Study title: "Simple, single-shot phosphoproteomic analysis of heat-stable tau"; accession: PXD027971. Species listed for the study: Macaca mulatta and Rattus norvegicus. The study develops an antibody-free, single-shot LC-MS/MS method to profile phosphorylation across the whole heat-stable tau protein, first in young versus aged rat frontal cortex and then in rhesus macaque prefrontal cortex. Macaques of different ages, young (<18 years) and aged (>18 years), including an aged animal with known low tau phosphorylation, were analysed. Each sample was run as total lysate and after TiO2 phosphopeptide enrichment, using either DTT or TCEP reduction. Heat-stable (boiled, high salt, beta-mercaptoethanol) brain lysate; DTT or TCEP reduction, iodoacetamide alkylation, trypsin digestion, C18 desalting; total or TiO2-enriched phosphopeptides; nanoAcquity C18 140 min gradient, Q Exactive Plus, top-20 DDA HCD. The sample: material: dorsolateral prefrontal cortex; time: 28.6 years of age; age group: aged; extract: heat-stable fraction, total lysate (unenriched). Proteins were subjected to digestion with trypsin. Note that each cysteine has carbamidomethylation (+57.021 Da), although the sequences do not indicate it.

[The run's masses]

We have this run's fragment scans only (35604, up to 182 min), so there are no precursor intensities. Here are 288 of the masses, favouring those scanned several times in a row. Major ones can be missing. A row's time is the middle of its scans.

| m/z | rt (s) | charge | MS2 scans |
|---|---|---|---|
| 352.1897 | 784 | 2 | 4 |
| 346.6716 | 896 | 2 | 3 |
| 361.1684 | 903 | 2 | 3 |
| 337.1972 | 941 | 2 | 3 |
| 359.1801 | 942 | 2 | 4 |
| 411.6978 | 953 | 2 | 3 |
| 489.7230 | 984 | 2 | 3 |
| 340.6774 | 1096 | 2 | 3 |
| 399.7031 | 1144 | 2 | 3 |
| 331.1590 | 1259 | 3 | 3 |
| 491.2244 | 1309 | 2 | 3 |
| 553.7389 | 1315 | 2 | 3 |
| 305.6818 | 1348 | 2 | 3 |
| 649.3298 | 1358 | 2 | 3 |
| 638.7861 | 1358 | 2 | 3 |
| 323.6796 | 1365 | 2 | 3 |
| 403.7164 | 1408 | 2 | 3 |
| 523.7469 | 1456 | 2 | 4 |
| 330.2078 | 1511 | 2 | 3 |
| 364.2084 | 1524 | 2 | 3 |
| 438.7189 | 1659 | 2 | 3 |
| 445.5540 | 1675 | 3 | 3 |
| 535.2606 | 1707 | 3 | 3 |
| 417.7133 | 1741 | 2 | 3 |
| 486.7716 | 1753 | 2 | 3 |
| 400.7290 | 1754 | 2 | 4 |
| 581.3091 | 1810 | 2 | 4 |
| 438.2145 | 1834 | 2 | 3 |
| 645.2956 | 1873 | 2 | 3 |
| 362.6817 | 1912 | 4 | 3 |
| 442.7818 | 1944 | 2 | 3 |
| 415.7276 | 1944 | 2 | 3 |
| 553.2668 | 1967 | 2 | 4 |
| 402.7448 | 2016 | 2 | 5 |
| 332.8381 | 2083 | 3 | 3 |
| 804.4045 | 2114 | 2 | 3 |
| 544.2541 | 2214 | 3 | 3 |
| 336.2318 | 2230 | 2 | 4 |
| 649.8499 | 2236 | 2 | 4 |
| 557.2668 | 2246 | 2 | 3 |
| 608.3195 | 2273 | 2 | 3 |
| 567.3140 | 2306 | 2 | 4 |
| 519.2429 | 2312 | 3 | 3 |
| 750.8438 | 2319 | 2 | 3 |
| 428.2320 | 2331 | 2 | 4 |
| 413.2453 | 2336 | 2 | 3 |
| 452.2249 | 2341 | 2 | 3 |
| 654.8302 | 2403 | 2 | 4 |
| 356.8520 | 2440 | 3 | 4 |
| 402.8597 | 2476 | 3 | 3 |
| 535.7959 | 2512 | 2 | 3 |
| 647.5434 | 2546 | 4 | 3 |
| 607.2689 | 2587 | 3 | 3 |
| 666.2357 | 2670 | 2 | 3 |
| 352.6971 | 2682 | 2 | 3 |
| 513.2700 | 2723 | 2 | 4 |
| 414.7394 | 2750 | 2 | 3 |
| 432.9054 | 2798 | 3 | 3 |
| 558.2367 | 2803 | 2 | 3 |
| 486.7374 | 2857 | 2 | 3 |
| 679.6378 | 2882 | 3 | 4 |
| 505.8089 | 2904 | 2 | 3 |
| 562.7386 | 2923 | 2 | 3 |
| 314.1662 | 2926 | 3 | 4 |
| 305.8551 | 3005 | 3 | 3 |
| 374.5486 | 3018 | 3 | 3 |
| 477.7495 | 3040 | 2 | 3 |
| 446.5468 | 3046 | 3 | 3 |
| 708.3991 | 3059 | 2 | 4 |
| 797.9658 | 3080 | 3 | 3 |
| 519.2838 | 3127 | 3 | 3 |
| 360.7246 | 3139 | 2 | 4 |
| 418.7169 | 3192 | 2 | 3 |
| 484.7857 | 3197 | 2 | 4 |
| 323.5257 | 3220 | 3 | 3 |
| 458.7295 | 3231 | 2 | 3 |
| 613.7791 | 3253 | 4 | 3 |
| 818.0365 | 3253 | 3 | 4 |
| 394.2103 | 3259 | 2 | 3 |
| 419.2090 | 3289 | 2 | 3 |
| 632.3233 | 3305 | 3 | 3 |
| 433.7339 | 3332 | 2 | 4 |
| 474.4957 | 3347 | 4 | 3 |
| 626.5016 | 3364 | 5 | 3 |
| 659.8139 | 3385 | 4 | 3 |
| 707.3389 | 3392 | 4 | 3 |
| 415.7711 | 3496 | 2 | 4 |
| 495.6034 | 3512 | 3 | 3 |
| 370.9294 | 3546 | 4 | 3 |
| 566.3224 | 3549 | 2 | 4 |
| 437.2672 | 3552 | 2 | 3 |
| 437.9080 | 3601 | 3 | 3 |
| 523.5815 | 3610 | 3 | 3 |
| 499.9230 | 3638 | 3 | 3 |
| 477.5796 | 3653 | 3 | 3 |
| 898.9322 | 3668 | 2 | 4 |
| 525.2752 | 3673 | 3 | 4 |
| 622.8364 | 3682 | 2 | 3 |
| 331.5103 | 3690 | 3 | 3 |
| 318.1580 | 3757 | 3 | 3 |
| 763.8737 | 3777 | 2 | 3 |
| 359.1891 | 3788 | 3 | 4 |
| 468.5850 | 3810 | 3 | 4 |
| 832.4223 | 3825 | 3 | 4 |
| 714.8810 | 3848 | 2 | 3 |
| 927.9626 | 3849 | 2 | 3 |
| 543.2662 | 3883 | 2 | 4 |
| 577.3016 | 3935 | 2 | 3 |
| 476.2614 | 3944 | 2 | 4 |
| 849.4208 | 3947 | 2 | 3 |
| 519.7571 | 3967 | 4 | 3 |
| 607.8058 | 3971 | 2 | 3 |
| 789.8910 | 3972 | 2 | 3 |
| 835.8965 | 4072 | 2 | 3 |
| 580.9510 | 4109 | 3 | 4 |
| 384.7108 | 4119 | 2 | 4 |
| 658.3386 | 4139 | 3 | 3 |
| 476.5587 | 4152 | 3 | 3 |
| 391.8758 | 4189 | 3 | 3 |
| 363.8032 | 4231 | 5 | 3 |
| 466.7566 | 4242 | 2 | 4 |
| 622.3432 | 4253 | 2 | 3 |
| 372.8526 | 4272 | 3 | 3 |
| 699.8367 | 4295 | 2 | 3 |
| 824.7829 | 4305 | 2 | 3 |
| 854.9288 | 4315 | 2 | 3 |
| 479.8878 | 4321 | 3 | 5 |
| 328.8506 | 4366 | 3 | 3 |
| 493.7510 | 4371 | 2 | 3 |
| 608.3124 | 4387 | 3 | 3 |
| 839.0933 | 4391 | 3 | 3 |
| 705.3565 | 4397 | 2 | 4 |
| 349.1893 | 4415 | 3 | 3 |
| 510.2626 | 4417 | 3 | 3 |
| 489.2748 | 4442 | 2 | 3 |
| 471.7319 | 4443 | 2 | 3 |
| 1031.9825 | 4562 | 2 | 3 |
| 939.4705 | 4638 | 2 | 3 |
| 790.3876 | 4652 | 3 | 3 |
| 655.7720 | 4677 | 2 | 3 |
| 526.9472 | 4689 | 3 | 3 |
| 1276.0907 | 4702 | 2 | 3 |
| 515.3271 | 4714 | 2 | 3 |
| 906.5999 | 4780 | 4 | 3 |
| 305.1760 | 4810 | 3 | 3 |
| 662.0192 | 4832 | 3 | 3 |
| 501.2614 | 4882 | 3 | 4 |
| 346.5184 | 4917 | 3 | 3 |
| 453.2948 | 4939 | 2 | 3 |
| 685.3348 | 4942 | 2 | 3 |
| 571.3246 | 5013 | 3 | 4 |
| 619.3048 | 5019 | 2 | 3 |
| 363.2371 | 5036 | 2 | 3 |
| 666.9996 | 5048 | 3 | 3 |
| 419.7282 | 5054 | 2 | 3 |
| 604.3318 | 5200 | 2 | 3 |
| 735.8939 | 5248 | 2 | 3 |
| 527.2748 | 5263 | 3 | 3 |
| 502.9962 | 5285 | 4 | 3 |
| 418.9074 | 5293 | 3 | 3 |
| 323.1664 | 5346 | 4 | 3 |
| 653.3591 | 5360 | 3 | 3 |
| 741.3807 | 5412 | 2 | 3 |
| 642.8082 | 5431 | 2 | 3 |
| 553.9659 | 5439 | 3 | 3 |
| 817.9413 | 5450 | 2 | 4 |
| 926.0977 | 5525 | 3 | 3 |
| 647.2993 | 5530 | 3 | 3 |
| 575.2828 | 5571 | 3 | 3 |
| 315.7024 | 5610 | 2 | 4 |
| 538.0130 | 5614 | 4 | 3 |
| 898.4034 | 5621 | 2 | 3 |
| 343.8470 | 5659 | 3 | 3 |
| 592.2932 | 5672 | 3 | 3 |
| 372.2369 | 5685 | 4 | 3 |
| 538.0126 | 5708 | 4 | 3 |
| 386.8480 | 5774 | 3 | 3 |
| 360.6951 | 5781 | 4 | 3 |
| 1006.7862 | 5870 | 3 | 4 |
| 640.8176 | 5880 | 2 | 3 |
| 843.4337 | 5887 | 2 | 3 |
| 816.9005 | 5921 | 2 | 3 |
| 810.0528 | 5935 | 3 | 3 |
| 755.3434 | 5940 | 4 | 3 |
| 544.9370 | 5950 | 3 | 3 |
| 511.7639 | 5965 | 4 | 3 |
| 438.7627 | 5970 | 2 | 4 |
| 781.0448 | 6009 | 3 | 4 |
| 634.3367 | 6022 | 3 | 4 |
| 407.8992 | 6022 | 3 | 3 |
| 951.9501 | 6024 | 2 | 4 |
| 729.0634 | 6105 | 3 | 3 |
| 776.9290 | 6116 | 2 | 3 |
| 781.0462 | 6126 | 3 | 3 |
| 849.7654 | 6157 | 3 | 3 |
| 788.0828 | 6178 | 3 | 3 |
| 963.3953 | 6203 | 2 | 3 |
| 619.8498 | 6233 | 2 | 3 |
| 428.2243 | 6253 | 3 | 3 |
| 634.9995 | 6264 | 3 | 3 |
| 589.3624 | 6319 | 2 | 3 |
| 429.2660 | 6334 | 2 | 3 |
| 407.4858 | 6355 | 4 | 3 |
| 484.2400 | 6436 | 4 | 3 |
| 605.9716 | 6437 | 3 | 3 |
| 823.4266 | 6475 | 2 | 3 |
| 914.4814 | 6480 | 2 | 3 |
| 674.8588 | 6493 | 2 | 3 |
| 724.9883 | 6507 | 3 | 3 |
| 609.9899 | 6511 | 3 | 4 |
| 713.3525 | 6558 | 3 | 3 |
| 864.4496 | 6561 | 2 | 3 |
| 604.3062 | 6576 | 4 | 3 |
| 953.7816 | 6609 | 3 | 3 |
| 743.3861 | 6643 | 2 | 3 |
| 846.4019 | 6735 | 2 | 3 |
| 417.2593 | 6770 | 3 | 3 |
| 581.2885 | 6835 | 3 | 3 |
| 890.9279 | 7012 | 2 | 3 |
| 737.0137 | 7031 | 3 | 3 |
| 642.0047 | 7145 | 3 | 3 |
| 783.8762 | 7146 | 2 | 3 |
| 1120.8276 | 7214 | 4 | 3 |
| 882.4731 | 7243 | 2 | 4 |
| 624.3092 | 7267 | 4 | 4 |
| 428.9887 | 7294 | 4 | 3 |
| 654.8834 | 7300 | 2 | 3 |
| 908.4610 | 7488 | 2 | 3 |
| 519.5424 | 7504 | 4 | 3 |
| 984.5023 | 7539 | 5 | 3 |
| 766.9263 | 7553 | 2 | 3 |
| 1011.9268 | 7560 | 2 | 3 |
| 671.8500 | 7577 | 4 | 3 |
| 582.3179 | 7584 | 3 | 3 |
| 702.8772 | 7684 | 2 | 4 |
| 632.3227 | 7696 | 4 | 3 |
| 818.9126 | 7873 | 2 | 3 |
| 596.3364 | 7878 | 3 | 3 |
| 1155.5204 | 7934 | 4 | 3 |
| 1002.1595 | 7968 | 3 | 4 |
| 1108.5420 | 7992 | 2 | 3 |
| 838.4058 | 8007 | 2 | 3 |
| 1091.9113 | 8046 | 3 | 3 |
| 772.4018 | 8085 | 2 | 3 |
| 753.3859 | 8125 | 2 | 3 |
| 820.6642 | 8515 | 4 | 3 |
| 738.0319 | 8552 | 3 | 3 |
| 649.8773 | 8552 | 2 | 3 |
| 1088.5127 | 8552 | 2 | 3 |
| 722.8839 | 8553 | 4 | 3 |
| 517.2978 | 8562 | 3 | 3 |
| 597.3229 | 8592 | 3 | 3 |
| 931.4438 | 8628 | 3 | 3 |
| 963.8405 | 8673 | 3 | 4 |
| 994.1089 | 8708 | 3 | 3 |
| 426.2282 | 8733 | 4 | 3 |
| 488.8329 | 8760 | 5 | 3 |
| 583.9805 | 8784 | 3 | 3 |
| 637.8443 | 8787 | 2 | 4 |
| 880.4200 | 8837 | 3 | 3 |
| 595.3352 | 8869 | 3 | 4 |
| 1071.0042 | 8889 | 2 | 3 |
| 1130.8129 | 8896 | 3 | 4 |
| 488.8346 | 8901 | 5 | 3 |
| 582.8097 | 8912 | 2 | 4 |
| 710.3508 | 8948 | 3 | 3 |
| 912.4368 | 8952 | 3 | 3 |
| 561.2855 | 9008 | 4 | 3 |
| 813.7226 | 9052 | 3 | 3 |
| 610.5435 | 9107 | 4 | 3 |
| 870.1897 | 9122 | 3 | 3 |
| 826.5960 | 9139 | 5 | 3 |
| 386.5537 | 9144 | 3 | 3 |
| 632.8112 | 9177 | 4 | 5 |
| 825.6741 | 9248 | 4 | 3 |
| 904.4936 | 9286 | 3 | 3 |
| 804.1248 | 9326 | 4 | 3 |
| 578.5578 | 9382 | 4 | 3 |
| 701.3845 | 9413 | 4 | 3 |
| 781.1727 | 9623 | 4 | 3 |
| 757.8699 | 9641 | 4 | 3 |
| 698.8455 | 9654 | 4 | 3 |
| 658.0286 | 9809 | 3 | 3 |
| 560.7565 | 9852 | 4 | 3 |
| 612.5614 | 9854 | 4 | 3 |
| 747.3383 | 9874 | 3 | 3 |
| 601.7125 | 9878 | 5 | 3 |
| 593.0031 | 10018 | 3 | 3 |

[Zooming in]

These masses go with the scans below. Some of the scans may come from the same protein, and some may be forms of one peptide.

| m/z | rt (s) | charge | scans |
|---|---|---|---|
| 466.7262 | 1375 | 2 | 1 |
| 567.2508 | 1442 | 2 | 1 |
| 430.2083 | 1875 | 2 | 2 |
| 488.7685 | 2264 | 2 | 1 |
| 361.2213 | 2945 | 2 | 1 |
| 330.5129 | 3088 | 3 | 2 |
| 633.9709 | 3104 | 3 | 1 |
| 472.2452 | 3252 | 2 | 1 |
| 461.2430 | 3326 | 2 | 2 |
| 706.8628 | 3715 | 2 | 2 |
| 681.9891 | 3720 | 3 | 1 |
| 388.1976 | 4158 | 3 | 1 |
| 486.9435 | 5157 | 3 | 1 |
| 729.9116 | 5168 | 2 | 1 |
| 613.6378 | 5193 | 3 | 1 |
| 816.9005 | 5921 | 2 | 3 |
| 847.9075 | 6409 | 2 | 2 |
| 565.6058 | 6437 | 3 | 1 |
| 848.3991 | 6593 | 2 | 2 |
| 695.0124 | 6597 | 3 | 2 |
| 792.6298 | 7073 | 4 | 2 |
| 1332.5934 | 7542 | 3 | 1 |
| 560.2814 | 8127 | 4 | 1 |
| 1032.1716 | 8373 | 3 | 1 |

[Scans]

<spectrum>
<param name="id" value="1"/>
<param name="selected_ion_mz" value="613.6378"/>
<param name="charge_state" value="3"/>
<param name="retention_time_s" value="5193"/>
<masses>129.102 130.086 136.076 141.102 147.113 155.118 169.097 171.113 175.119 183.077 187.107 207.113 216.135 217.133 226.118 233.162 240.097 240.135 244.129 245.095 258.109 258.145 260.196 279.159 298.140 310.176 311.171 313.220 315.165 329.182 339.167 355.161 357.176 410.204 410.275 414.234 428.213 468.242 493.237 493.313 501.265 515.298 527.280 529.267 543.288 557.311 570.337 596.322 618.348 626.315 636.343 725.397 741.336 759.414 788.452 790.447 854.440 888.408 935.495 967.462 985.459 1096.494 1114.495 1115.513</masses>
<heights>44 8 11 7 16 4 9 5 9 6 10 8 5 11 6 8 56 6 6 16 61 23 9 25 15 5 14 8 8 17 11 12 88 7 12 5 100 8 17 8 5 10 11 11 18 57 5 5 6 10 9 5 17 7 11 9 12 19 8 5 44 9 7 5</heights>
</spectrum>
Proposed peptide: KLAPM[+15.9949]PAEPFDNTTYK
ID confidence: 99%
Protein: a variant or close relative of NADH dehydrogenase [ubiquinone] flavoprotein 3, mitochondrial isoform a (NDUFV3, H9FUU3)
Peak annotations:
y(1): 147.113
y(2): 310.176
y(5): 626.315
y(6): 741.336
y(7): 888.408
y(8): 985.459
y(8)^2+: 493.237
y(9): 1114.495
b(3): 313.220
b(4): 410.275
b(5): 557.311
b(5)^2+: 279.159
b(7): 725.397
b(8): 854.440
y(1)-H2O: 129.102
y(1)-NH3: 130.086
y(9)-H2O: 1096.494
b(5)-CH4SO: 493.313
b(6)-H2O: 636.343
b(8)-CH4SO: 790.447
int PAE: 298.140
Y immonium: 136.076

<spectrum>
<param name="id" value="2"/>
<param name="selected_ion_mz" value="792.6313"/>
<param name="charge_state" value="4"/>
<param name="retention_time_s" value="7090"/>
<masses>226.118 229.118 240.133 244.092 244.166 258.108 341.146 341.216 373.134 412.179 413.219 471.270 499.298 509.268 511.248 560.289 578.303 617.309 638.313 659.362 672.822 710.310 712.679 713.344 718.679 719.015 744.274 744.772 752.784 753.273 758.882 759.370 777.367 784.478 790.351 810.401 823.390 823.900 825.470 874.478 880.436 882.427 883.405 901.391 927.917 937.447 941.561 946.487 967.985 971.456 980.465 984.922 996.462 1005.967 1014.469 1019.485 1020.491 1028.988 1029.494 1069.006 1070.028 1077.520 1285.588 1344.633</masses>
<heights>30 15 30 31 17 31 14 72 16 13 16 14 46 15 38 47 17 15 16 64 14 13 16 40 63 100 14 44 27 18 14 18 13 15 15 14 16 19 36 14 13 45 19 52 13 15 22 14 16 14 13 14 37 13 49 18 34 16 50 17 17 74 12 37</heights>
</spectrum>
Proposed peptide: AGEATVEDQIPPSNLETAPVEHHQGFHEK
ID confidence: 99%
Protein: NADH dehydrogenase [ubiquinone] flavoprotein 3, mitochondrial isoform a (NDUFV3, H9FUU3)
Peak annotations:
y(3): 413.219
y(4): 560.289
y(5): 617.309
y(7): 882.427
y(8): 1019.485
y(11): 1344.633
y(11)^2+: 672.822
y(13)^2+: 758.882
y(14)^2+: 823.390
y(17)^2+: 980.465
y(18)^2+: 1028.988
y(19)^2+: 1077.520
y(19)^3+: 718.679
y(23)^3+: 880.436
b(3): 258.108
b(9): 901.391
b(10): 1014.469
y(17)-H2O^2+: 971.456
y(18)-NH3^2+: 1020.491
y(19)-NH3^2+: 1069.006
b(5)-H2O: 412.179
b(6)-H2O: 511.248
b(10)-H2O: 996.462
int VE: 229.118
int DQ: 244.092
int EDQ: 373.134
int PPSNL: 509.268
int PPSNLE: 638.313
y(19)^3+ 13C: 719.015

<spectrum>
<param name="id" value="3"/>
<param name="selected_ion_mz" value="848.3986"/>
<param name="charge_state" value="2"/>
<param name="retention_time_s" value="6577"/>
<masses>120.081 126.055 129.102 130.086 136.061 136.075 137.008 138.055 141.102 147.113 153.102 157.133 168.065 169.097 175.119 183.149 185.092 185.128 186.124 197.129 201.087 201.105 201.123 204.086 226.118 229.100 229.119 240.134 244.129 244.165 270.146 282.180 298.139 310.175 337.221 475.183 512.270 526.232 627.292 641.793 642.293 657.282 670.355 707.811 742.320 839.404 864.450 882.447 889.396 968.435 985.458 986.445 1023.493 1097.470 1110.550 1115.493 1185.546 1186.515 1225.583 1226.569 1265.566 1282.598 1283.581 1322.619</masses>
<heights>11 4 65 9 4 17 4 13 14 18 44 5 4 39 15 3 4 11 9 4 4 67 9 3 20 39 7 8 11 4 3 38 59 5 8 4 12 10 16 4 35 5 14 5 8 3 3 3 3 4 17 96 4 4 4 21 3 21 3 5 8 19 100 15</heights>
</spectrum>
Proposed peptide: LAPMPAEPFDN[+0.9840]TTYK
ID confidence: 99%
Protein: NADH dehydrogenase [ubiquinone] flavoprotein 3, mitochondrial isoform a (NDUFV3, H9FUU3)
Peak annotations:
y(1): 147.113
y(2): 310.175
y(4): 512.270
y(5): 627.292
y(6): 742.320
y(7): 889.396
y(8): 986.445
y(9): 1115.493
y(10): 1186.515
y(11): 1283.581
y(11)^2+: 642.293
y(12)^2+: 707.811
b(2): 185.128
b(3): 282.180
y(1)-H2O: 129.102
y(1)-NH3: 130.086
y(8)-H2O: 968.435
y(9)-H2O: 1097.470
y(11)-H2O: 1265.566
a(2): 157.133
int AP-CO: 141.102
int AP: 169.097
int AE: 201.087
int PM-CO: 201.105
int PM: 229.100
int PAE: 298.139
int PFDN[+0.9840]: 475.183
int PMPAE: 526.232
int PAEPFD: 657.282
F immonium: 120.081
Y immonium: 136.075

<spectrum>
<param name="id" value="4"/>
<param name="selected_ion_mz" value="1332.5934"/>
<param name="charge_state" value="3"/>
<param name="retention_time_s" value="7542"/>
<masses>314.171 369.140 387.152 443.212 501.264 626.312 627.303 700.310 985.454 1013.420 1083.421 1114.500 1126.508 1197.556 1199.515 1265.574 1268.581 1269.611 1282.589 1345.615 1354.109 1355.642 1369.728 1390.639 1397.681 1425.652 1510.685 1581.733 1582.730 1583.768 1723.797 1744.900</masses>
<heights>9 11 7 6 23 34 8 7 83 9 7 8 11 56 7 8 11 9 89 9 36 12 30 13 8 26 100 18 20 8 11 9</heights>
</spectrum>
Proposed peptide: LEAEGEAMEDAAAPGDDRGGTQELAPMPAEPFDNTTYK via the M+1 peak
ID confidence: 90%
Protein: NADH dehydrogenase [ubiquinone] flavoprotein 3, mitochondrial isoform a (NDUFV3, H9FUU3)
Peak annotations:
y(5): 626.312
y(8): 985.454
y(9): 1114.500
y(11): 1282.589
y(13): 1510.685
y(14): 1581.733
y(25)^2+: 1354.109
b(3): 314.171
b(4): 443.212
b(7): 700.310
y(11)-NH3: 1265.574
y(23)-NH3^2+: 1268.581
y(25)-NH3^2+: 1345.615
b(21)-H2O^2+: 1013.420
int EAEG: 387.152
y(14) 13C: 1582.730

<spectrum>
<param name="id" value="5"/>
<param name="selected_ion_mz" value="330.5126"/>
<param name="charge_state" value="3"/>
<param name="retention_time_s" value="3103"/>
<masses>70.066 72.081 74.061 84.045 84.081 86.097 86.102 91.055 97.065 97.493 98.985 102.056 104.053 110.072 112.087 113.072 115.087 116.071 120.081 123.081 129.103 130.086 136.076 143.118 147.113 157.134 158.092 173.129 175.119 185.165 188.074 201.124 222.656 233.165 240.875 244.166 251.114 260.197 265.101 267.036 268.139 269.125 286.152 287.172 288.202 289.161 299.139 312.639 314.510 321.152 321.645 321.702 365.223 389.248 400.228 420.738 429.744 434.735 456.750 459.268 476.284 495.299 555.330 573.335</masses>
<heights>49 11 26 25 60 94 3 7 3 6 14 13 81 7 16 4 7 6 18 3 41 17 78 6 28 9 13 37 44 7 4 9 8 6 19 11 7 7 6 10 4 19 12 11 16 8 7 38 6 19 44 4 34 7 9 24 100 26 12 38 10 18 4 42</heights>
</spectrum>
Proposed peptide: MERPSTLR
ID confidence: 99%
Protein: Uncharacterized protein C1orf198 isoform 1 (C1orf198, H9F4N1)
Peak annotations:
y(1): 175.119
y(2): 288.202
y(3): 389.248
y(4): 476.284
y(5): 573.335
y(5)^2+: 287.172
y(6)^2+: 365.223
y(7)^2+: 429.744
y(1)-NH3: 158.092
y(5)-H2O: 555.330
y(7)-H2O^2+: 420.738
P immonium: 70.066
T immonium: 74.061
E-H2O immonium: 84.045
L/I immonium: 86.097
E immonium: 102.056
M immonium: 104.053
R-NH3 immonium: 112.087

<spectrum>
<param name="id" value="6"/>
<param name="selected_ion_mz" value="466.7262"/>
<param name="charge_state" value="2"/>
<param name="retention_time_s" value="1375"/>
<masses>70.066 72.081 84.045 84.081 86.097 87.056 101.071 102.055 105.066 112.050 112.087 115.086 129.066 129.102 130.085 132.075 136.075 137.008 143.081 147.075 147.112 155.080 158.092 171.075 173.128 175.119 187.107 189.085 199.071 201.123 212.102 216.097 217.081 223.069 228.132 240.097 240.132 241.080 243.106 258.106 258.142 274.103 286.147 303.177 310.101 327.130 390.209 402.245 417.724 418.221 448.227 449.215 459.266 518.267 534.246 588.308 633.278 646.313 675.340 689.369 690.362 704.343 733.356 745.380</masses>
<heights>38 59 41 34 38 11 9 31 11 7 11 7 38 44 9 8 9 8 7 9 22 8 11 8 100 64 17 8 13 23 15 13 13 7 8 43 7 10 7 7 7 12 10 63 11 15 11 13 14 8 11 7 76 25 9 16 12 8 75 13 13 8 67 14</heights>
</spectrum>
Proposed peptide: EQSEGVGAR
ID confidence: 99%
Protein: Pirin (PIR, H9ERG2)
Peak annotations:
y(1): 175.119
y(3): 303.177
y(4): 402.245
y(5): 459.266
y(6): 588.308
y(7): 675.340
b(2): 258.106
y(1)-NH3: 158.092
y(3)-NH3: 286.147
b(2)-H2O: 240.097
b(2)-NH3: 241.080
b(3)-H2O: 327.130
a(1): 102.055
int VGA: 228.132
int SEG: 274.103
V immonium: 72.081
E-H2O immonium: 84.045
Q immonium: 101.071
R-NH3 immonium: 112.087

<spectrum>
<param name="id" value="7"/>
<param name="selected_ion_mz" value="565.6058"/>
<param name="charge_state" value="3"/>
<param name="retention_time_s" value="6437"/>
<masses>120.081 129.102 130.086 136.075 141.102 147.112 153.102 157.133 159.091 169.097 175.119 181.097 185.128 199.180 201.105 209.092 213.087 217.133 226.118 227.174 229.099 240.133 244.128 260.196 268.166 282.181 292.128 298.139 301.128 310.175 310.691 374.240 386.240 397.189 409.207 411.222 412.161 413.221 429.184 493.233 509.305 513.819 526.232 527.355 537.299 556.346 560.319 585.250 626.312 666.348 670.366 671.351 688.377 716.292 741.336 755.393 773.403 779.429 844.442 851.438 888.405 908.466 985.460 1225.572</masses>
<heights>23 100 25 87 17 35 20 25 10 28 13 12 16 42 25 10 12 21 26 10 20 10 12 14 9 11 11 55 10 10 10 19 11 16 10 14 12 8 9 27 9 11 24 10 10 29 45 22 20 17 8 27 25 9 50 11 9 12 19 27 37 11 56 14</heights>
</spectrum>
Against scan 3, the neutral mass is about 0.99 Da lighter. Recurring here: that scan's b(2), b(3), y(1) and y(2). Shifted by that mass: scan 3's y(5) to 626.312, y(6) to 741.336, y(7) to 888.405, y(8) to 985.460.
Proposed peptide: LAPMPAEPFDNTTYK
ID confidence: 99%
Protein: NADH dehydrogenase [ubiquinone] flavoprotein 3, mitochondrial isoform a (NDUFV3, H9FUU3)
Peak annotations:
y(1): 147.112
y(2): 310.175
y(3): 411.222
y(5): 626.312
y(6): 741.336
y(7): 888.405
y(8): 985.460
y(8)^2+: 493.233
b(2): 185.128
b(3): 282.181
b(4): 413.221
y(1)-H2O: 129.102
y(1)-NH3: 130.086
a(2): 157.133
int PAE: 298.139
int APMP: 397.189
int PMPAE: 526.232
F immonium: 120.081
Y immonium: 136.075

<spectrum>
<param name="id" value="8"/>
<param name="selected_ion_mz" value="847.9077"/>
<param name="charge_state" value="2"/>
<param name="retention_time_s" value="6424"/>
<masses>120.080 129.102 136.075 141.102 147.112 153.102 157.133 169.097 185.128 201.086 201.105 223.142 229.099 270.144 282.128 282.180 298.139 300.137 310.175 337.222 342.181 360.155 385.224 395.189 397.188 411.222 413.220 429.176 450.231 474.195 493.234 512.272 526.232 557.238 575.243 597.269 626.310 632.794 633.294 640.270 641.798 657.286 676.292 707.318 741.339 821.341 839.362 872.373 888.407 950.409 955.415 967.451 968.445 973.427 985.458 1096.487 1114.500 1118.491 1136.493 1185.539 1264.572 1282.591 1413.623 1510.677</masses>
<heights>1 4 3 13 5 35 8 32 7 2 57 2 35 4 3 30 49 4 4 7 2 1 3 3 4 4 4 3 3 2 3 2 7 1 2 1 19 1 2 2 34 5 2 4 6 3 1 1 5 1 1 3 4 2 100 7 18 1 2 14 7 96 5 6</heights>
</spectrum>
Same neutral mass as scan 7, in a different charge state and at about the same time. The peaks in common include that scan's y(1), y(2), y(3), y(5), y(6), y(7), y(8) and y(8)^2+.
Proposed peptide: LAPMPAEPFDNTTYK
ID confidence: 99%
Protein: NADH dehydrogenase [ubiquinone] flavoprotein 3, mitochondrial isoform a (NDUFV3, H9FUU3)
Peak annotations:
y(1): 147.112
y(2): 310.175
y(3): 411.222
y(4): 512.272
y(5): 626.310
y(6): 741.339
y(7): 888.407
y(8): 985.458
y(8)^2+: 493.234
y(9): 1114.500
y(10): 1185.539
y(11): 1282.591
y(11)^2+: 641.798
y(12): 1413.623
y(12)^2+: 707.318
y(13): 1510.677
b(2): 185.128
b(3): 282.180
b(4): 413.220
y(1)-H2O: 129.102
y(8)-H2O: 967.451
y(9)-H2O: 1096.487
y(11)-H2O: 1264.572
y(11)-H2O^2+: 632.794
a(2): 157.133
a(4): 385.224
int AP-CO: 141.102
int AP: 169.097
int AE: 201.086
int PM-CO: 201.105
int PM: 229.099
int PAE: 298.139
int APM: 300.137
int PFD: 360.155
int PAEP: 395.189
int APMP: 397.188
int MPAE: 429.176
int PFDN: 474.195
int PMPAE: 526.232
int PFDNT: 575.243
int PAEPFD: 657.286
int PFDNTT: 676.292
F immonium: 120.080
Y immonium: 136.075
y(11)-H2O^2+ 13C: 633.294

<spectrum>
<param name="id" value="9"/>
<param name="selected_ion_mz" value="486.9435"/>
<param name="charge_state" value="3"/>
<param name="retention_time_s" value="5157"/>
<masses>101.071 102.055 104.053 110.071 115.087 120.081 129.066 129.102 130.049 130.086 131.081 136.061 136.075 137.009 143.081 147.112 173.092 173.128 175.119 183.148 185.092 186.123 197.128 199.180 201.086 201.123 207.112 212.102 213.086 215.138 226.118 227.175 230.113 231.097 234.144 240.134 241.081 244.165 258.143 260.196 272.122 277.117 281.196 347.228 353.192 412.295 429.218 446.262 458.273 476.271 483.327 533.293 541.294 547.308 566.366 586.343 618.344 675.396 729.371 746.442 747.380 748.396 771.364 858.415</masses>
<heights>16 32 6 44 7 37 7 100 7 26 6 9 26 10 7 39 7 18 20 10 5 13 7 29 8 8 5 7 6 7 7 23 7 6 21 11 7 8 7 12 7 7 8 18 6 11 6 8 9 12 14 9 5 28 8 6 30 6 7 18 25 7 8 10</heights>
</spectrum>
Proposed peptide: GKLLATQEAAELSK
ID confidence: 99%
Protein: NADH dehydrogenase [ubiquinone] flavoprotein 3, mitochondrial isoform a (NDUFV3, H9FUU3)
Peak annotations:
y(1): 147.112
y(2): 234.144
y(3): 347.228
y(4): 476.271
y(5): 547.308
y(6): 618.344
y(7): 747.380
b(2): 186.123
b(4): 412.295
b(5): 483.327
y(1)-H2O: 129.102
y(1)-NH3: 130.086
y(7)-H2O: 729.371
y(8)-NH3: 858.415
y(8)-H2O^2+: 429.218
b(3)-H2O: 281.196
b(6)-H2O: 566.366
int EAA: 272.122
Q immonium: 101.071
E immonium: 102.055

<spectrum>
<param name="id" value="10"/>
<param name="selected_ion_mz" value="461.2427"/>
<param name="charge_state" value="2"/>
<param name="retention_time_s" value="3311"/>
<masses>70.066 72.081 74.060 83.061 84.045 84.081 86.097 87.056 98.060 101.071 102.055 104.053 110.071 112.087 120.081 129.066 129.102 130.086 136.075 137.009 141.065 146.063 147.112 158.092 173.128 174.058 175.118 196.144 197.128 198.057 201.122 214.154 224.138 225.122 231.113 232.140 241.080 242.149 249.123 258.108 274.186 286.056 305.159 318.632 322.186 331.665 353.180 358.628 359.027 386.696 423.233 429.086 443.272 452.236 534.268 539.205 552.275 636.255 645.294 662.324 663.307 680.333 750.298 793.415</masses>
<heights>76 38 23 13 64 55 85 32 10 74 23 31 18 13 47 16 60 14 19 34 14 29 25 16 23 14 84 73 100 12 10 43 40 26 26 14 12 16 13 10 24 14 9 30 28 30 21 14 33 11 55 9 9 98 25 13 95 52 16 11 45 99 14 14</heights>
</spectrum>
Proposed peptide: QLQETFR
ID confidence: 99%
Protein: NADH dehydrogenase [ubiquinone] flavoprotein 3, mitochondrial isoform a (NDUFV3, H9FUU3)
Peak annotations:
y(1): 175.118
y(2): 322.186
y(3): 423.233
y(4): 552.275
y(5): 680.333
y(6): 793.415
b(2): 242.149
y(1)-NH3: 158.092
y(2)-NH3: 305.159
y(4)-H2O: 534.268
y(5)-H2O: 662.324
y(5)-NH3: 663.307
y(5)-H2O^2+: 331.665
b(2)-H2O: 224.138
b(2)-NH3: 225.122
b(3)-NH3: 353.180
a(1): 101.071
a(2): 214.154
p-H2O^2+: 452.236
int TF-H2O: 231.113
int TF: 249.123
int QE: 258.108
T immonium: 74.060
E-H2O immonium: 84.045
L/I immonium: 86.097
E immonium: 102.055
R-NH3 immonium: 112.087
F immonium: 120.081

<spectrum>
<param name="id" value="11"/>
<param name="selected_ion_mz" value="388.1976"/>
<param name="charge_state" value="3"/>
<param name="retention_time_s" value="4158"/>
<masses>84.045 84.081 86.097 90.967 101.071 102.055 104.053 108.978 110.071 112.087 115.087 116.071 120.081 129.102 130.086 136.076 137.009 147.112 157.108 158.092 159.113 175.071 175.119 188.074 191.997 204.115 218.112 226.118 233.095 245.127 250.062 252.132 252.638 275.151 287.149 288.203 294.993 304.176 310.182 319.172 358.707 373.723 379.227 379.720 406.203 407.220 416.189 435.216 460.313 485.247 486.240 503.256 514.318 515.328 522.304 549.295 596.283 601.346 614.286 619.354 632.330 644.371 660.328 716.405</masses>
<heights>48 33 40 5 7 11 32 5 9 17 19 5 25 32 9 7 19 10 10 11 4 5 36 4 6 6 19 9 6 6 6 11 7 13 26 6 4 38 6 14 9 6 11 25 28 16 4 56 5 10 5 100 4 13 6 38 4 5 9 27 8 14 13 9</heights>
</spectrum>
Proposed peptide: FRMPQPSSGR
ID confidence: 99%
Protein: NADH dehydrogenase [ubiquinone] flavoprotein 3, mitochondrial isoform a (NDUFV3, H9FUU3)
Peak annotations:
y(1): 175.119
y(3): 319.172
y(4): 406.203
y(5): 503.256
y(5)^2+: 252.132
b(2): 304.176
b(3): 435.216
b(3)^2+: 218.112
b(5): 660.328
y(1)-H2O: 157.108
y(1)-NH3: 158.092
y(5)-H2O: 485.247
y(6)-NH3: 614.286
b(2)-NH3: 287.149
a(3): 407.220
a(5): 632.330
int SS: 175.071
int PQ: 226.118
Q-NH3 immonium: 84.045
Q immonium: 101.071
M immonium: 104.053
R-NH3 immonium: 112.087
F immonium: 120.081

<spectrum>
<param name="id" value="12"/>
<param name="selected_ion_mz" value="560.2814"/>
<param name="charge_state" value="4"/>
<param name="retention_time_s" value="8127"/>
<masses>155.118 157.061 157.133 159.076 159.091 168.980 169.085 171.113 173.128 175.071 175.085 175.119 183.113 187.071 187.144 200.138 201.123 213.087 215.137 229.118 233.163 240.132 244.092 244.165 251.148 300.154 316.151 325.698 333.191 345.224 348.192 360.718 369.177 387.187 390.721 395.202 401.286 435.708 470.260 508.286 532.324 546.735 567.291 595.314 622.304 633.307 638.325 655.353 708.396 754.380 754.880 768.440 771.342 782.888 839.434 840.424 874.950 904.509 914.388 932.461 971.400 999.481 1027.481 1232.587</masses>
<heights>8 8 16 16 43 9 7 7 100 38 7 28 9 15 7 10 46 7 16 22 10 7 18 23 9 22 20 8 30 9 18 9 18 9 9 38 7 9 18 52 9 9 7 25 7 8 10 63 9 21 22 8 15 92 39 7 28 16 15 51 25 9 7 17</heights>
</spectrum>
Proposed peptide: SSSLDALGPTRKEEEASFWK
ID confidence: 90%
Protein: Uncharacterized protein C1orf198 isoform 1 (C1orf198, H9F4N1)
Peak annotations:
y(2): 333.191
y(4): 567.291
y(5): 638.325
y(12)^2+: 754.380
y(13)^2+: 782.888
y(14)^2+: 839.434
y(15)^2+: 874.950
y(16)^2+: 932.461
b(2): 175.071
b(2)-H2O: 157.061
b(3)-H2O: 244.092
int LDA: 300.154
int SLD: 316.151
int KEE-H2O: 369.177
int KEE: 387.187
W immonium: 159.091
y(12)^2+ 13C: 754.880

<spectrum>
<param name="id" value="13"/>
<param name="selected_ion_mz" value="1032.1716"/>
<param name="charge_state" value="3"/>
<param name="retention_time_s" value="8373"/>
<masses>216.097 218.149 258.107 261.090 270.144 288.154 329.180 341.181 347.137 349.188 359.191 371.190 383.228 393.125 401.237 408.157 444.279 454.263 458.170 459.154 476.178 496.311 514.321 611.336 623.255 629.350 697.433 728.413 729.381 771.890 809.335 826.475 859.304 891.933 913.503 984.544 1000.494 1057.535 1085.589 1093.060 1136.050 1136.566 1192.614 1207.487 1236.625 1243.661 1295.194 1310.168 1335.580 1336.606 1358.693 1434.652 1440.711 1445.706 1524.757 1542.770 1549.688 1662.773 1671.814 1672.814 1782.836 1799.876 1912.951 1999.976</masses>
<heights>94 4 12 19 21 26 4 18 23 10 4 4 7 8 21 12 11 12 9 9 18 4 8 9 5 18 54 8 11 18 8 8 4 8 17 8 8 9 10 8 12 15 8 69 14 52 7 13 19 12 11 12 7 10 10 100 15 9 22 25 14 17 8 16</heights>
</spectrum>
Proposed peptide: SQMEFSISALSIQEPSN[+0.9840]GTTASEPRPLSK via the M+1 peak
ID confidence: 90%
Protein: Uncharacterized protein C1orf198 isoform 1 (C1orf198, H9F4N1)
Peak annotations:
y(4): 444.279
y(6): 697.433
y(7): 826.475
y(8): 913.503
y(9): 984.544
y(10): 1085.589
y(12): 1243.661
y(13): 1358.693
y(14): 1445.706
y(15): 1542.770
y(15)^2+: 771.890
y(16): 1671.814
y(17): 1799.876
y(18): 1912.951
y(19): 1999.976
y(19)^2+: 1000.494
y(23)^2+: 1192.614
b(2): 216.097
b(3): 347.137
b(4): 476.178
y(15)-H2O: 1524.757
y(17)-NH3: 1782.836
y(17)-NH3^2+: 891.933
b(4)-H2O: 458.170
b(4)-NH3: 459.154
int QE: 258.107
int ME: 261.090
int SIS-H2O: 270.144
int SIS: 288.154
int SIQ: 329.180
int SISA: 359.191
int IQE: 371.190
int MEF: 408.157
y(16) 13C: 1672.814

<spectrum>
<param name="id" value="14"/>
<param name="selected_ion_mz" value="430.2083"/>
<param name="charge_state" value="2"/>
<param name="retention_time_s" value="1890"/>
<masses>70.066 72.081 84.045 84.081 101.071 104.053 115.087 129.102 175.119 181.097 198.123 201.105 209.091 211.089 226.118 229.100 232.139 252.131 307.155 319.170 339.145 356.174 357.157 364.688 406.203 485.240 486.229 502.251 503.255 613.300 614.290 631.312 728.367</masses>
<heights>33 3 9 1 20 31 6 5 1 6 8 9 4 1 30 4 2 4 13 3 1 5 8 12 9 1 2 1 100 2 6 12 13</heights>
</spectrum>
Against scan 11, this peptide measures about 303.17 Da lighter. Recurring here: scan 11's y(1), y(3), y(4), y(5) and y(5)^2+. Shifted by that mass: scan 11's b(5) to 357.157 (b(3) here).
Proposed peptide: MPQPSSGR
ID confidence: 99%
Protein: NADH dehydrogenase [ubiquinone] flavoprotein 3, mitochondrial isoform a (NDUFV3, H9FUU3)
Peak annotations:
y(1): 175.119
y(2): 232.139
y(3): 319.170
y(4): 406.203
y(5): 503.255
y(5)^2+: 252.131
y(6): 631.312
y(7): 728.367
y(7)^2+: 364.688
b(2): 229.100
b(3): 357.157
y(5)-H2O: 485.240
y(5)-NH3: 486.229
y(6)-H2O: 613.300
y(6)-NH3: 614.290
y(6)-H2O^2+: 307.155
y(7)-NH3^2+: 356.174
b(2)-H2O: 211.089
b(3)-H2O: 339.145
a(2): 201.105
int PQ-CO: 198.123
int PQ: 226.118
P immonium: 70.066
Q-NH3 immonium: 84.045
Q immonium: 101.071
M immonium: 104.053

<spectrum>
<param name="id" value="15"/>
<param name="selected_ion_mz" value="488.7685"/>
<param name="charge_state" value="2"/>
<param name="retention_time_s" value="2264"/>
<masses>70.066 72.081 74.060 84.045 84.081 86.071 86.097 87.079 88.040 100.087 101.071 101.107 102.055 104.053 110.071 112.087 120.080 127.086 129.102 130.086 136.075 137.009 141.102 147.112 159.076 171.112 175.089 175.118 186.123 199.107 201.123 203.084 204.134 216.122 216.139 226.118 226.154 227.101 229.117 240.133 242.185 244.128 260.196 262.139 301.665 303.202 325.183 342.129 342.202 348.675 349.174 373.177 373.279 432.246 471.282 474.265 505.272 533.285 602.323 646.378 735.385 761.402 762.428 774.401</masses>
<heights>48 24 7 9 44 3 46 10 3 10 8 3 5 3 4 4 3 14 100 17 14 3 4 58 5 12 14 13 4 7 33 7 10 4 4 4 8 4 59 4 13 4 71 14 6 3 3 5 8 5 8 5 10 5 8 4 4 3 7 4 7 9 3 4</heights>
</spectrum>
Proposed peptide: SKDLTEVGK
ID confidence: 99%
Protein: Tankyrase 1 binding protein 1 (TNKS1BP1, F7E0V9)
Peak annotations:
y(1): 147.112
y(2): 204.134
y(3): 303.202
y(4): 432.246
y(6): 646.378
y(7): 761.402
y(1)-H2O: 129.102
y(1)-NH3: 130.086
y(2)-H2O: 186.123
b(2)-NH3: 199.107
V immonium: 72.081
T immonium: 74.060
E-H2O immonium: 84.045
K-NH3 immonium: 84.081
L/I immonium: 86.097
D immonium: 88.040
K immonium: 101.107
E immonium: 102.055

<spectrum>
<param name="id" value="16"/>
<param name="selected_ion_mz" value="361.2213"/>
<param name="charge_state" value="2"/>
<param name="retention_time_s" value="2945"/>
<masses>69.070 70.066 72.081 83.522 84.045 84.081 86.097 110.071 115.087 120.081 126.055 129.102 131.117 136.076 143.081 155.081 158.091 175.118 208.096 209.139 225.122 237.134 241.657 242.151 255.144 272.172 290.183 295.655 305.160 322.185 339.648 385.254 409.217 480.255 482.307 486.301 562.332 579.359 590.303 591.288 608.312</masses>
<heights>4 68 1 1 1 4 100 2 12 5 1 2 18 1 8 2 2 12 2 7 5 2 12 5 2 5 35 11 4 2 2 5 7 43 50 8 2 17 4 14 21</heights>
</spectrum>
Proposed peptide: AAPPLPR
ID confidence: 99%
Protein: NADH dehydrogenase [ubiquinone] flavoprotein 3, mitochondrial isoform a (NDUFV3, H9FUU3)
Peak annotations:
y(1): 175.118
y(2): 272.172
y(3): 385.254
y(4): 482.307
y(4)^2+: 241.657
y(5): 579.359
y(5)^2+: 290.183
b(2): 143.081
y(1)-NH3: 158.091
y(2)-NH3: 255.144
y(5)-NH3: 562.332
a(2): 115.087
P immonium: 70.066
L/I immonium: 86.097

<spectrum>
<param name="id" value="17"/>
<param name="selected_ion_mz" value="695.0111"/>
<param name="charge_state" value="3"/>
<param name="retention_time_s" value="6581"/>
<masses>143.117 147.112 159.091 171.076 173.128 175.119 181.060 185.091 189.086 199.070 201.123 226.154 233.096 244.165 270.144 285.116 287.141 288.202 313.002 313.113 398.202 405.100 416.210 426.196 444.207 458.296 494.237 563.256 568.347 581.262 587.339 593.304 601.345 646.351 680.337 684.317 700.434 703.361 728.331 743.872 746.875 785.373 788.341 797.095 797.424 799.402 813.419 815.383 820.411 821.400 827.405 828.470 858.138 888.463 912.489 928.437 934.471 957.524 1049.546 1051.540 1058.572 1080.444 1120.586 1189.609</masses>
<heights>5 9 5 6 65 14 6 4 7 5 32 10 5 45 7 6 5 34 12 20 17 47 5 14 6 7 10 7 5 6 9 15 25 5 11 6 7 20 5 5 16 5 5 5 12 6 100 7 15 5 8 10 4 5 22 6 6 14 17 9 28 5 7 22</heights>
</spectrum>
Proposed peptide: ESGGLFSPSTAHVPDGALGQR
ID confidence: 90%
Protein: Tankyrase 1 binding protein 1 (TNKS1BP1, F7E0V9)
Peak annotations:
y(1): 175.119
y(6): 601.345
y(8): 813.419
y(9): 912.489
y(10): 1049.546
y(11): 1120.586
y(14)^2+: 703.361
y(15)^2+: 746.875
y(16)^2+: 820.411
b(5): 444.207
b(2)-H2O: 199.070
b(4)-H2O: 313.113
b(5)-H2O: 426.196
a(2): 189.086
a(5): 416.210
int PSTAH: 494.237
int PSTAHV: 593.304
Probably co-isolated: SIMTEQLETIPK (2+, m/z 695.37): y(1) 147.112, b(2) 201.123, y(2) 244.165, y(4) 458.296, y(5) 587.339, y(8) 957.524, y(9) 1058.572, y(10) 1189.609

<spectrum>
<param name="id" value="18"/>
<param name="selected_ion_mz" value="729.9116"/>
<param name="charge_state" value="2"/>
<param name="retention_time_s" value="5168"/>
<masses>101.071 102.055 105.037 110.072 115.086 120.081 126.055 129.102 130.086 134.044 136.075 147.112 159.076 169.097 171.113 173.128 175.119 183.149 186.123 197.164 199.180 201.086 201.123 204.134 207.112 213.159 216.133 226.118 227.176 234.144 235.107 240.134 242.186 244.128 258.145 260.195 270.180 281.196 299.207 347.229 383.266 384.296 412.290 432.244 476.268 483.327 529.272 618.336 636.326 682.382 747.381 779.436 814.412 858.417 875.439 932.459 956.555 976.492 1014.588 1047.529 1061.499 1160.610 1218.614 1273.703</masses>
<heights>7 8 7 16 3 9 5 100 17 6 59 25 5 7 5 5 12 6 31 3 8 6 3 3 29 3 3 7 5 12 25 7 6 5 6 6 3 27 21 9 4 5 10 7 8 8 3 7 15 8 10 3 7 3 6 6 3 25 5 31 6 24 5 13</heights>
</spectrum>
Same neutral mass as scan 9, at another charge and at about the same time. Shared peaks include that scan's b(2), b(4), b(5), y(1), y(2), y(3), y(4) and y(7).
Proposed peptide: GKLLATQEAAELSK
ID confidence: 99%
Protein: NADH dehydrogenase [ubiquinone] flavoprotein 3, mitochondrial isoform a (NDUFV3, H9FUU3)
Peak annotations:
y(1): 147.112
y(2): 234.144
y(3): 347.229
y(4): 476.268
y(7): 747.381
y(8): 875.439
y(9): 976.492
y(10): 1047.529
y(11): 1160.610
y(12): 1273.703
b(2): 186.123
b(3): 299.207
b(4): 412.290
b(5): 483.327
y(1)-H2O: 129.102
y(1)-NH3: 130.086
y(2)-H2O: 216.133
y(8)-NH3: 858.417
b(2)-NH3: 169.097
b(3)-H2O: 281.196
a(4): 384.296
Q immonium: 101.071
E immonium: 102.055

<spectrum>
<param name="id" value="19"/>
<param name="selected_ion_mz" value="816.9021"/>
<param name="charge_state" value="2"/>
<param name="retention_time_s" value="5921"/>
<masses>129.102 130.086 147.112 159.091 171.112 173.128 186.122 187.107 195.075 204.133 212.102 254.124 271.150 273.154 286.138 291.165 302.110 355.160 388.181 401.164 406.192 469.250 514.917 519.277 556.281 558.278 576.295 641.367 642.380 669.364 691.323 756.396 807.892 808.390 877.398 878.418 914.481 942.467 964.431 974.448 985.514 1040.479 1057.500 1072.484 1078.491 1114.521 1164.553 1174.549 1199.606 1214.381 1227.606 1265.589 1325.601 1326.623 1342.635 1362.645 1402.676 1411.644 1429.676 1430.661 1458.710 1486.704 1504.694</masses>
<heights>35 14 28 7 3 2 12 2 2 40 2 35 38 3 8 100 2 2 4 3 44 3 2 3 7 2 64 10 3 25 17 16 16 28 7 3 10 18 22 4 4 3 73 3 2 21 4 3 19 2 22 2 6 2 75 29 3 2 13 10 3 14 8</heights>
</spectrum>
Proposed peptide: NRPTSISWDGLDSGK
ID confidence: 99%
Protein: Phosphatidylethanolamine-binding protein 1 (PEBP1, A0A1D5QFC1)
Peak annotations:
y(1): 147.112
y(2): 204.133
y(3): 291.165
y(4): 406.192
y(5): 519.277
y(6): 576.295
y(7): 691.323
y(8): 877.398
y(9): 964.431
y(11): 1164.553
y(12): 1265.589
y(13): 1362.645
b(2): 271.150
b(4): 469.250
b(5): 556.281
b(6): 669.364
b(7): 756.396
b(8): 942.467
b(9): 1057.500
b(10): 1114.521
b(11): 1227.606
b(12): 1342.635
y(1)-H2O: 129.102
y(1)-NH3: 130.086
y(2)-H2O: 186.122
y(2)-NH3: 187.107
y(3)-H2O: 273.154
y(4)-H2O: 388.181
b(2)-NH3: 254.124
b(9)-NH3: 1040.479
b(12)-NH3: 1325.601
b(13)-H2O: 1411.644
a(6): 641.367
a(8): 914.481
a(11): 1199.606
p-H2O^2+: 807.892
p-NH3^2+: 808.390
int GL: 171.112
int PTS: 286.138
int WD: 302.110
int DGLD: 401.164
W immonium: 159.091

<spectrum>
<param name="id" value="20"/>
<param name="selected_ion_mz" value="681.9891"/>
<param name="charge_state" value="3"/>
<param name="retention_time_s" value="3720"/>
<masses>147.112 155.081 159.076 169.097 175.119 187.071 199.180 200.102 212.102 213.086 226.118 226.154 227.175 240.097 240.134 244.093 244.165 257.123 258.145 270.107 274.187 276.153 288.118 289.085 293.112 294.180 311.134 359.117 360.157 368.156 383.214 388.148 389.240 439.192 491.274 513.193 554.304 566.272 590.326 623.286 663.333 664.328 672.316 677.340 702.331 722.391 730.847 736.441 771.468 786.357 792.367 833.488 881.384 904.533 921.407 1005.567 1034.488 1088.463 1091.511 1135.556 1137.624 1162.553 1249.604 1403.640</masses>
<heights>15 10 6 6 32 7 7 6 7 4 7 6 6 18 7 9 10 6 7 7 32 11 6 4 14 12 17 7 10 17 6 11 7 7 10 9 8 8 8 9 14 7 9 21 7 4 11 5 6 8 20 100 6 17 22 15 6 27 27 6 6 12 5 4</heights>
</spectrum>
Proposed peptide: QQAGAQGPGSAGLEDGEMGKR
ID confidence: 99%
Protein: Tankyrase 1 binding protein 1 (TNKS1BP1, F7E0V9)
Peak annotations:
y(1): 175.119
y(4): 491.274
y(6): 677.340
y(7): 792.367
y(8): 921.407
y(9): 1034.488
y(10): 1091.511
y(11): 1162.553
y(14): 1403.640
y(14)^2+: 702.331
y(15)^2+: 730.847
b(2): 257.123
y(16)-NH3^2+: 786.357
b(2)-NH3: 240.097
b(3)-NH3: 311.134
b(4)-NH3: 368.156
b(5)-NH3: 439.192
b(6)-H2O: 566.272
b(7)-H2O: 623.286
int AGA: 200.102
int GPG: 212.102

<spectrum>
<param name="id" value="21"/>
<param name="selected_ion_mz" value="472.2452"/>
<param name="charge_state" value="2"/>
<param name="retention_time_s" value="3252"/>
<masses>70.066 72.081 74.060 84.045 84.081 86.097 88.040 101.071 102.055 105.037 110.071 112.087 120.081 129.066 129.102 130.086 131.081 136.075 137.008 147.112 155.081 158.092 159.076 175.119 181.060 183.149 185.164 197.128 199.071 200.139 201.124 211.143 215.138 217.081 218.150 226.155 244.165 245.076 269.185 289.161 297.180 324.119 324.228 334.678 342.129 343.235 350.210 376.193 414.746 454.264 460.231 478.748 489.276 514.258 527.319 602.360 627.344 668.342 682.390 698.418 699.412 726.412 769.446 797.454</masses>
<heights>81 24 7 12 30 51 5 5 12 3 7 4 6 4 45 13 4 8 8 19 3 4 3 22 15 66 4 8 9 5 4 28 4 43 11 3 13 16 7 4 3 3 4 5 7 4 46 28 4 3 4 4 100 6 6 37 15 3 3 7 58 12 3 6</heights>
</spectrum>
Proposed peptide: DEPILSNR
ID confidence: 99%
Protein: Phosphatidylethanolamine-binding protein 1 (PEBP1, A0A1D5QFC1)
Peak annotations:
y(1): 175.119
y(2): 289.161
y(3): 376.193
y(4): 489.276
y(5): 602.360
y(6): 699.412
y(6)^2+: 350.210
b(2): 245.076
b(3): 342.129
y(1)-NH3: 158.092
y(6)-NH3: 682.390
b(3)-H2O: 324.119
a(1): 88.040
a(2): 217.081
int PI-CO: 183.149
int LS: 201.124
int PI: 211.143
int PIL: 324.228
P immonium: 70.066
E-H2O immonium: 84.045
L/I immonium: 86.097
E immonium: 102.055
R-NH3 immonium: 112.087

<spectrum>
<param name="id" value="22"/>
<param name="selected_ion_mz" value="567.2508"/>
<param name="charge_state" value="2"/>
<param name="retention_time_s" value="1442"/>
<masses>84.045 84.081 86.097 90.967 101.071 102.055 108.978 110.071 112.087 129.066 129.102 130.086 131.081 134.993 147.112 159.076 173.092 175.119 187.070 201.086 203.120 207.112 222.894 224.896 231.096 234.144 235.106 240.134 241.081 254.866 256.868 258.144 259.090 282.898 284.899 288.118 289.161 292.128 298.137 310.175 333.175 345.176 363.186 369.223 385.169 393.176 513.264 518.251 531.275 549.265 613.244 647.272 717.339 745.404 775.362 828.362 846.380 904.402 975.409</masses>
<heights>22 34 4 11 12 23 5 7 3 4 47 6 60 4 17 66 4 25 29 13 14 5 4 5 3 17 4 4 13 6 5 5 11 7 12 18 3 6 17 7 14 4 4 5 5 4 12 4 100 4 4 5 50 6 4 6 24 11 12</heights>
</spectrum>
Proposed peptide: SAEEGEPAESK
ID confidence: 99%
Protein: Tankyrase 1 binding protein 1 (TNKS1BP1, F7E0V9)
Peak annotations:
y(1): 147.112
y(2): 234.144
y(3): 363.186
y(5): 531.275
y(7): 717.339
y(8): 846.380
b(2): 159.076
b(3): 288.118
y(1)-H2O: 129.102
y(1)-NH3: 130.086
y(3)-H2O: 345.176
y(5)-H2O: 513.264
y(8)-H2O: 828.362
a(2): 131.081
int AE-CO: 173.092
int EG: 187.070
int AE: 201.086
int EE-CO: 231.096
int EE-H2O: 241.081
int EE: 259.090
int EPA: 298.137
int PAES: 385.169
E-H2O immonium: 84.045
K-NH3 immonium: 84.081
E immonium: 102.055

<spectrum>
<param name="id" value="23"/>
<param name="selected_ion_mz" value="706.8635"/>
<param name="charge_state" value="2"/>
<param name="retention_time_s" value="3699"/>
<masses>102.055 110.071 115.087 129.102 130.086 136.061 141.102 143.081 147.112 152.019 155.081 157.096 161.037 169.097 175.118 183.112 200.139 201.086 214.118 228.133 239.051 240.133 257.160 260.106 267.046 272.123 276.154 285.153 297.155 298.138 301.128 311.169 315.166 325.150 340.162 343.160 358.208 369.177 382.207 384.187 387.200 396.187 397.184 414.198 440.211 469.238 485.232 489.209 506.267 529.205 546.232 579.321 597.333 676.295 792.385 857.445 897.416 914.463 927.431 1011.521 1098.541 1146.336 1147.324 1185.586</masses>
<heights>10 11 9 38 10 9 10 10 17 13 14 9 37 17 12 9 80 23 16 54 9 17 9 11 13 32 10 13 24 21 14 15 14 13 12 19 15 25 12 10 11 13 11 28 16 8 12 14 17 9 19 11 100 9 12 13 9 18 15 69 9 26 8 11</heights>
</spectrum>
Proposed peptide: NLSSPGPYPPAANK
ID confidence: 99%
Protein: NADH dehydrogenase [ubiquinone] flavoprotein 3, mitochondrial isoform a (NDUFV3, H9FUU3)
Peak annotations:
y(1): 147.112
y(6): 597.333
y(8): 857.445
y(9): 914.463
y(10): 1011.521
y(10)^2+: 506.267
y(12): 1185.586
b(2): 228.133
b(3): 315.166
y(1)-H2O: 129.102
y(1)-NH3: 130.086
b(3)-H2O: 297.155
b(3)-NH3: 298.138
b(4)-H2O: 384.187
a(2): 200.139
int PAA: 240.133
int SSP: 272.123

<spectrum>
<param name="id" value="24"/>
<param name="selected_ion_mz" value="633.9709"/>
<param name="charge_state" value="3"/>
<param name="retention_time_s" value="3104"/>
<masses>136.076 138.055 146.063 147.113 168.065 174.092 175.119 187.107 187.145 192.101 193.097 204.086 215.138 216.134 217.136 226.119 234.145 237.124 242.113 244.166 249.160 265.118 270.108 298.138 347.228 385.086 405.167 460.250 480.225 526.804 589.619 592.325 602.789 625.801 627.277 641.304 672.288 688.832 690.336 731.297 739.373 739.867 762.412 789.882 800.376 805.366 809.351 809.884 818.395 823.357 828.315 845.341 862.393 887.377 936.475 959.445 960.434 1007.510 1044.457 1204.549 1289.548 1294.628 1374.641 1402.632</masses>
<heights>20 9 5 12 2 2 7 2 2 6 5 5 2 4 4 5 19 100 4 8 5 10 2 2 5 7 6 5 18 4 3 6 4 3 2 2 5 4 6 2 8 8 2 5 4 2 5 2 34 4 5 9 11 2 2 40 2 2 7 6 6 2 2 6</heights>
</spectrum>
Proposed peptide: TYGTTTAPRDEDGSTLSK
ID confidence: 99%
Protein: Tankyrase 1 binding protein 1 (TNKS1BP1, F7E0V9)
Peak annotations:
y(1): 147.113
y(2): 234.145
y(3): 347.228
y(6): 592.325
y(11)^2+: 602.789
y(13)^2+: 688.832
y(14)^2+: 739.373
y(15)^2+: 789.882
y(16)^2+: 818.395
b(2): 265.118
y(2)-H2O: 216.134
y(7)-NH3: 690.336
y(16)-NH3^2+: 809.884
a(2): 237.124
int TL-CO: 187.145
int TL: 215.138
Y immonium: 136.076

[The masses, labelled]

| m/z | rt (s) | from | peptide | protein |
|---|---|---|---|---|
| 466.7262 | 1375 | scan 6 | EQSEGVGAR | PIR |
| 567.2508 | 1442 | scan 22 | SAEEGEPAESK | TNKS1BP1 |
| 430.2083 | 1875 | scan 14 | MPQPSSGR | NDUFV3 |
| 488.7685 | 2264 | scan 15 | SKDLTEVGK | TNKS1BP1 |
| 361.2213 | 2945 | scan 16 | AAPPLPR | NDUFV3 |
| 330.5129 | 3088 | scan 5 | MERPSTLR | C1orf198 |
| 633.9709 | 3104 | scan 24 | TYGTTTAPRDEDGSTLSK | TNKS1BP1 |
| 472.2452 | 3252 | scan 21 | DEPILSNR | PEBP1 |
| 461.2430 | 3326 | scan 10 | QLQETFR | NDUFV3 |
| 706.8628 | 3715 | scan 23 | NLSSPGPYPPAANK | NDUFV3 |
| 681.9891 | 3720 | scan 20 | QQAGAQGPGSAGLEDGEMGKR | TNKS1BP1 |
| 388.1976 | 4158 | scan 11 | FRMPQPSSGR | NDUFV3 |
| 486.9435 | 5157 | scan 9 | GKLLATQEAAELSK | NDUFV3 |
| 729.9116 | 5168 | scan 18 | GKLLATQEAAELSK | NDUFV3 |
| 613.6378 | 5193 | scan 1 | KLAPM[+15.9949]PAEPFDNTTYK | a variant or close relative of NDUFV3 |
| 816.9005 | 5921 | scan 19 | NRPTSISWDGLDSGK | PEBP1 |
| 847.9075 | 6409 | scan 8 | LAPMPAEPFDNTTYK | NDUFV3 |
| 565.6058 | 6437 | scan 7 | LAPMPAEPFDNTTYK | NDUFV3 |
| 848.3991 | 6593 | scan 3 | LAPMPAEPFDN[+0.9840]TTYK | NDUFV3 |
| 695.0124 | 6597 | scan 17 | ESGGLFSPSTAHVPDGALGQR | TNKS1BP1 |
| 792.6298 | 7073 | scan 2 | AGEATVEDQIPPSNLETAPVEHHQGFHEK | NDUFV3 |
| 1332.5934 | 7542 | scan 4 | LEAEGEAMEDAAAPGDDRGGTQELAPMPAEPFDNTTYK via the M+1 peak | NDUFV3 |
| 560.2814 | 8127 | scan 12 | SSSLDALGPTRKEEEASFWK | C1orf198 |
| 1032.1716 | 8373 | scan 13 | SQMEFSISALSIQEPSN[+0.9840]GTTASEPRPLSK via the M+1 peak | C1orf198 |

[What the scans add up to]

- Scans 1, 2, 3, 4, 7, 8, 9, 10, 11, 14, 16, 18 and 23: 10 peptides of NADH dehydrogenase [ubiquinone] flavoprotein 3, mitochondrial isoform a (NDUFV3, H9FUU3) or of its close relatives.
- Scans 5, 12 and 13: 3 peptides of Uncharacterized protein C1orf198 isoform 1 (C1orf198, H9F4N1). These scans cover residues 118-146, 162-181 and 231-238 of its 316 residues.
- Scans 15, 17, 20, 22 and 24: 5 peptides of Tankyrase 1 binding protein 1 (TNKS1BP1, F7E0V9). These scans cover residues 201-218, 1025-1045, 1066-1086, 1237-1245 and 1668-1678 of its 1731 residues.
- Scans 19 and 21: 2 peptides of Phosphatidylethanolamine-binding protein 1 (PEBP1, A0A1D5QFC1). These scans cover residues 137-151 and 223-230 of its 276 residues.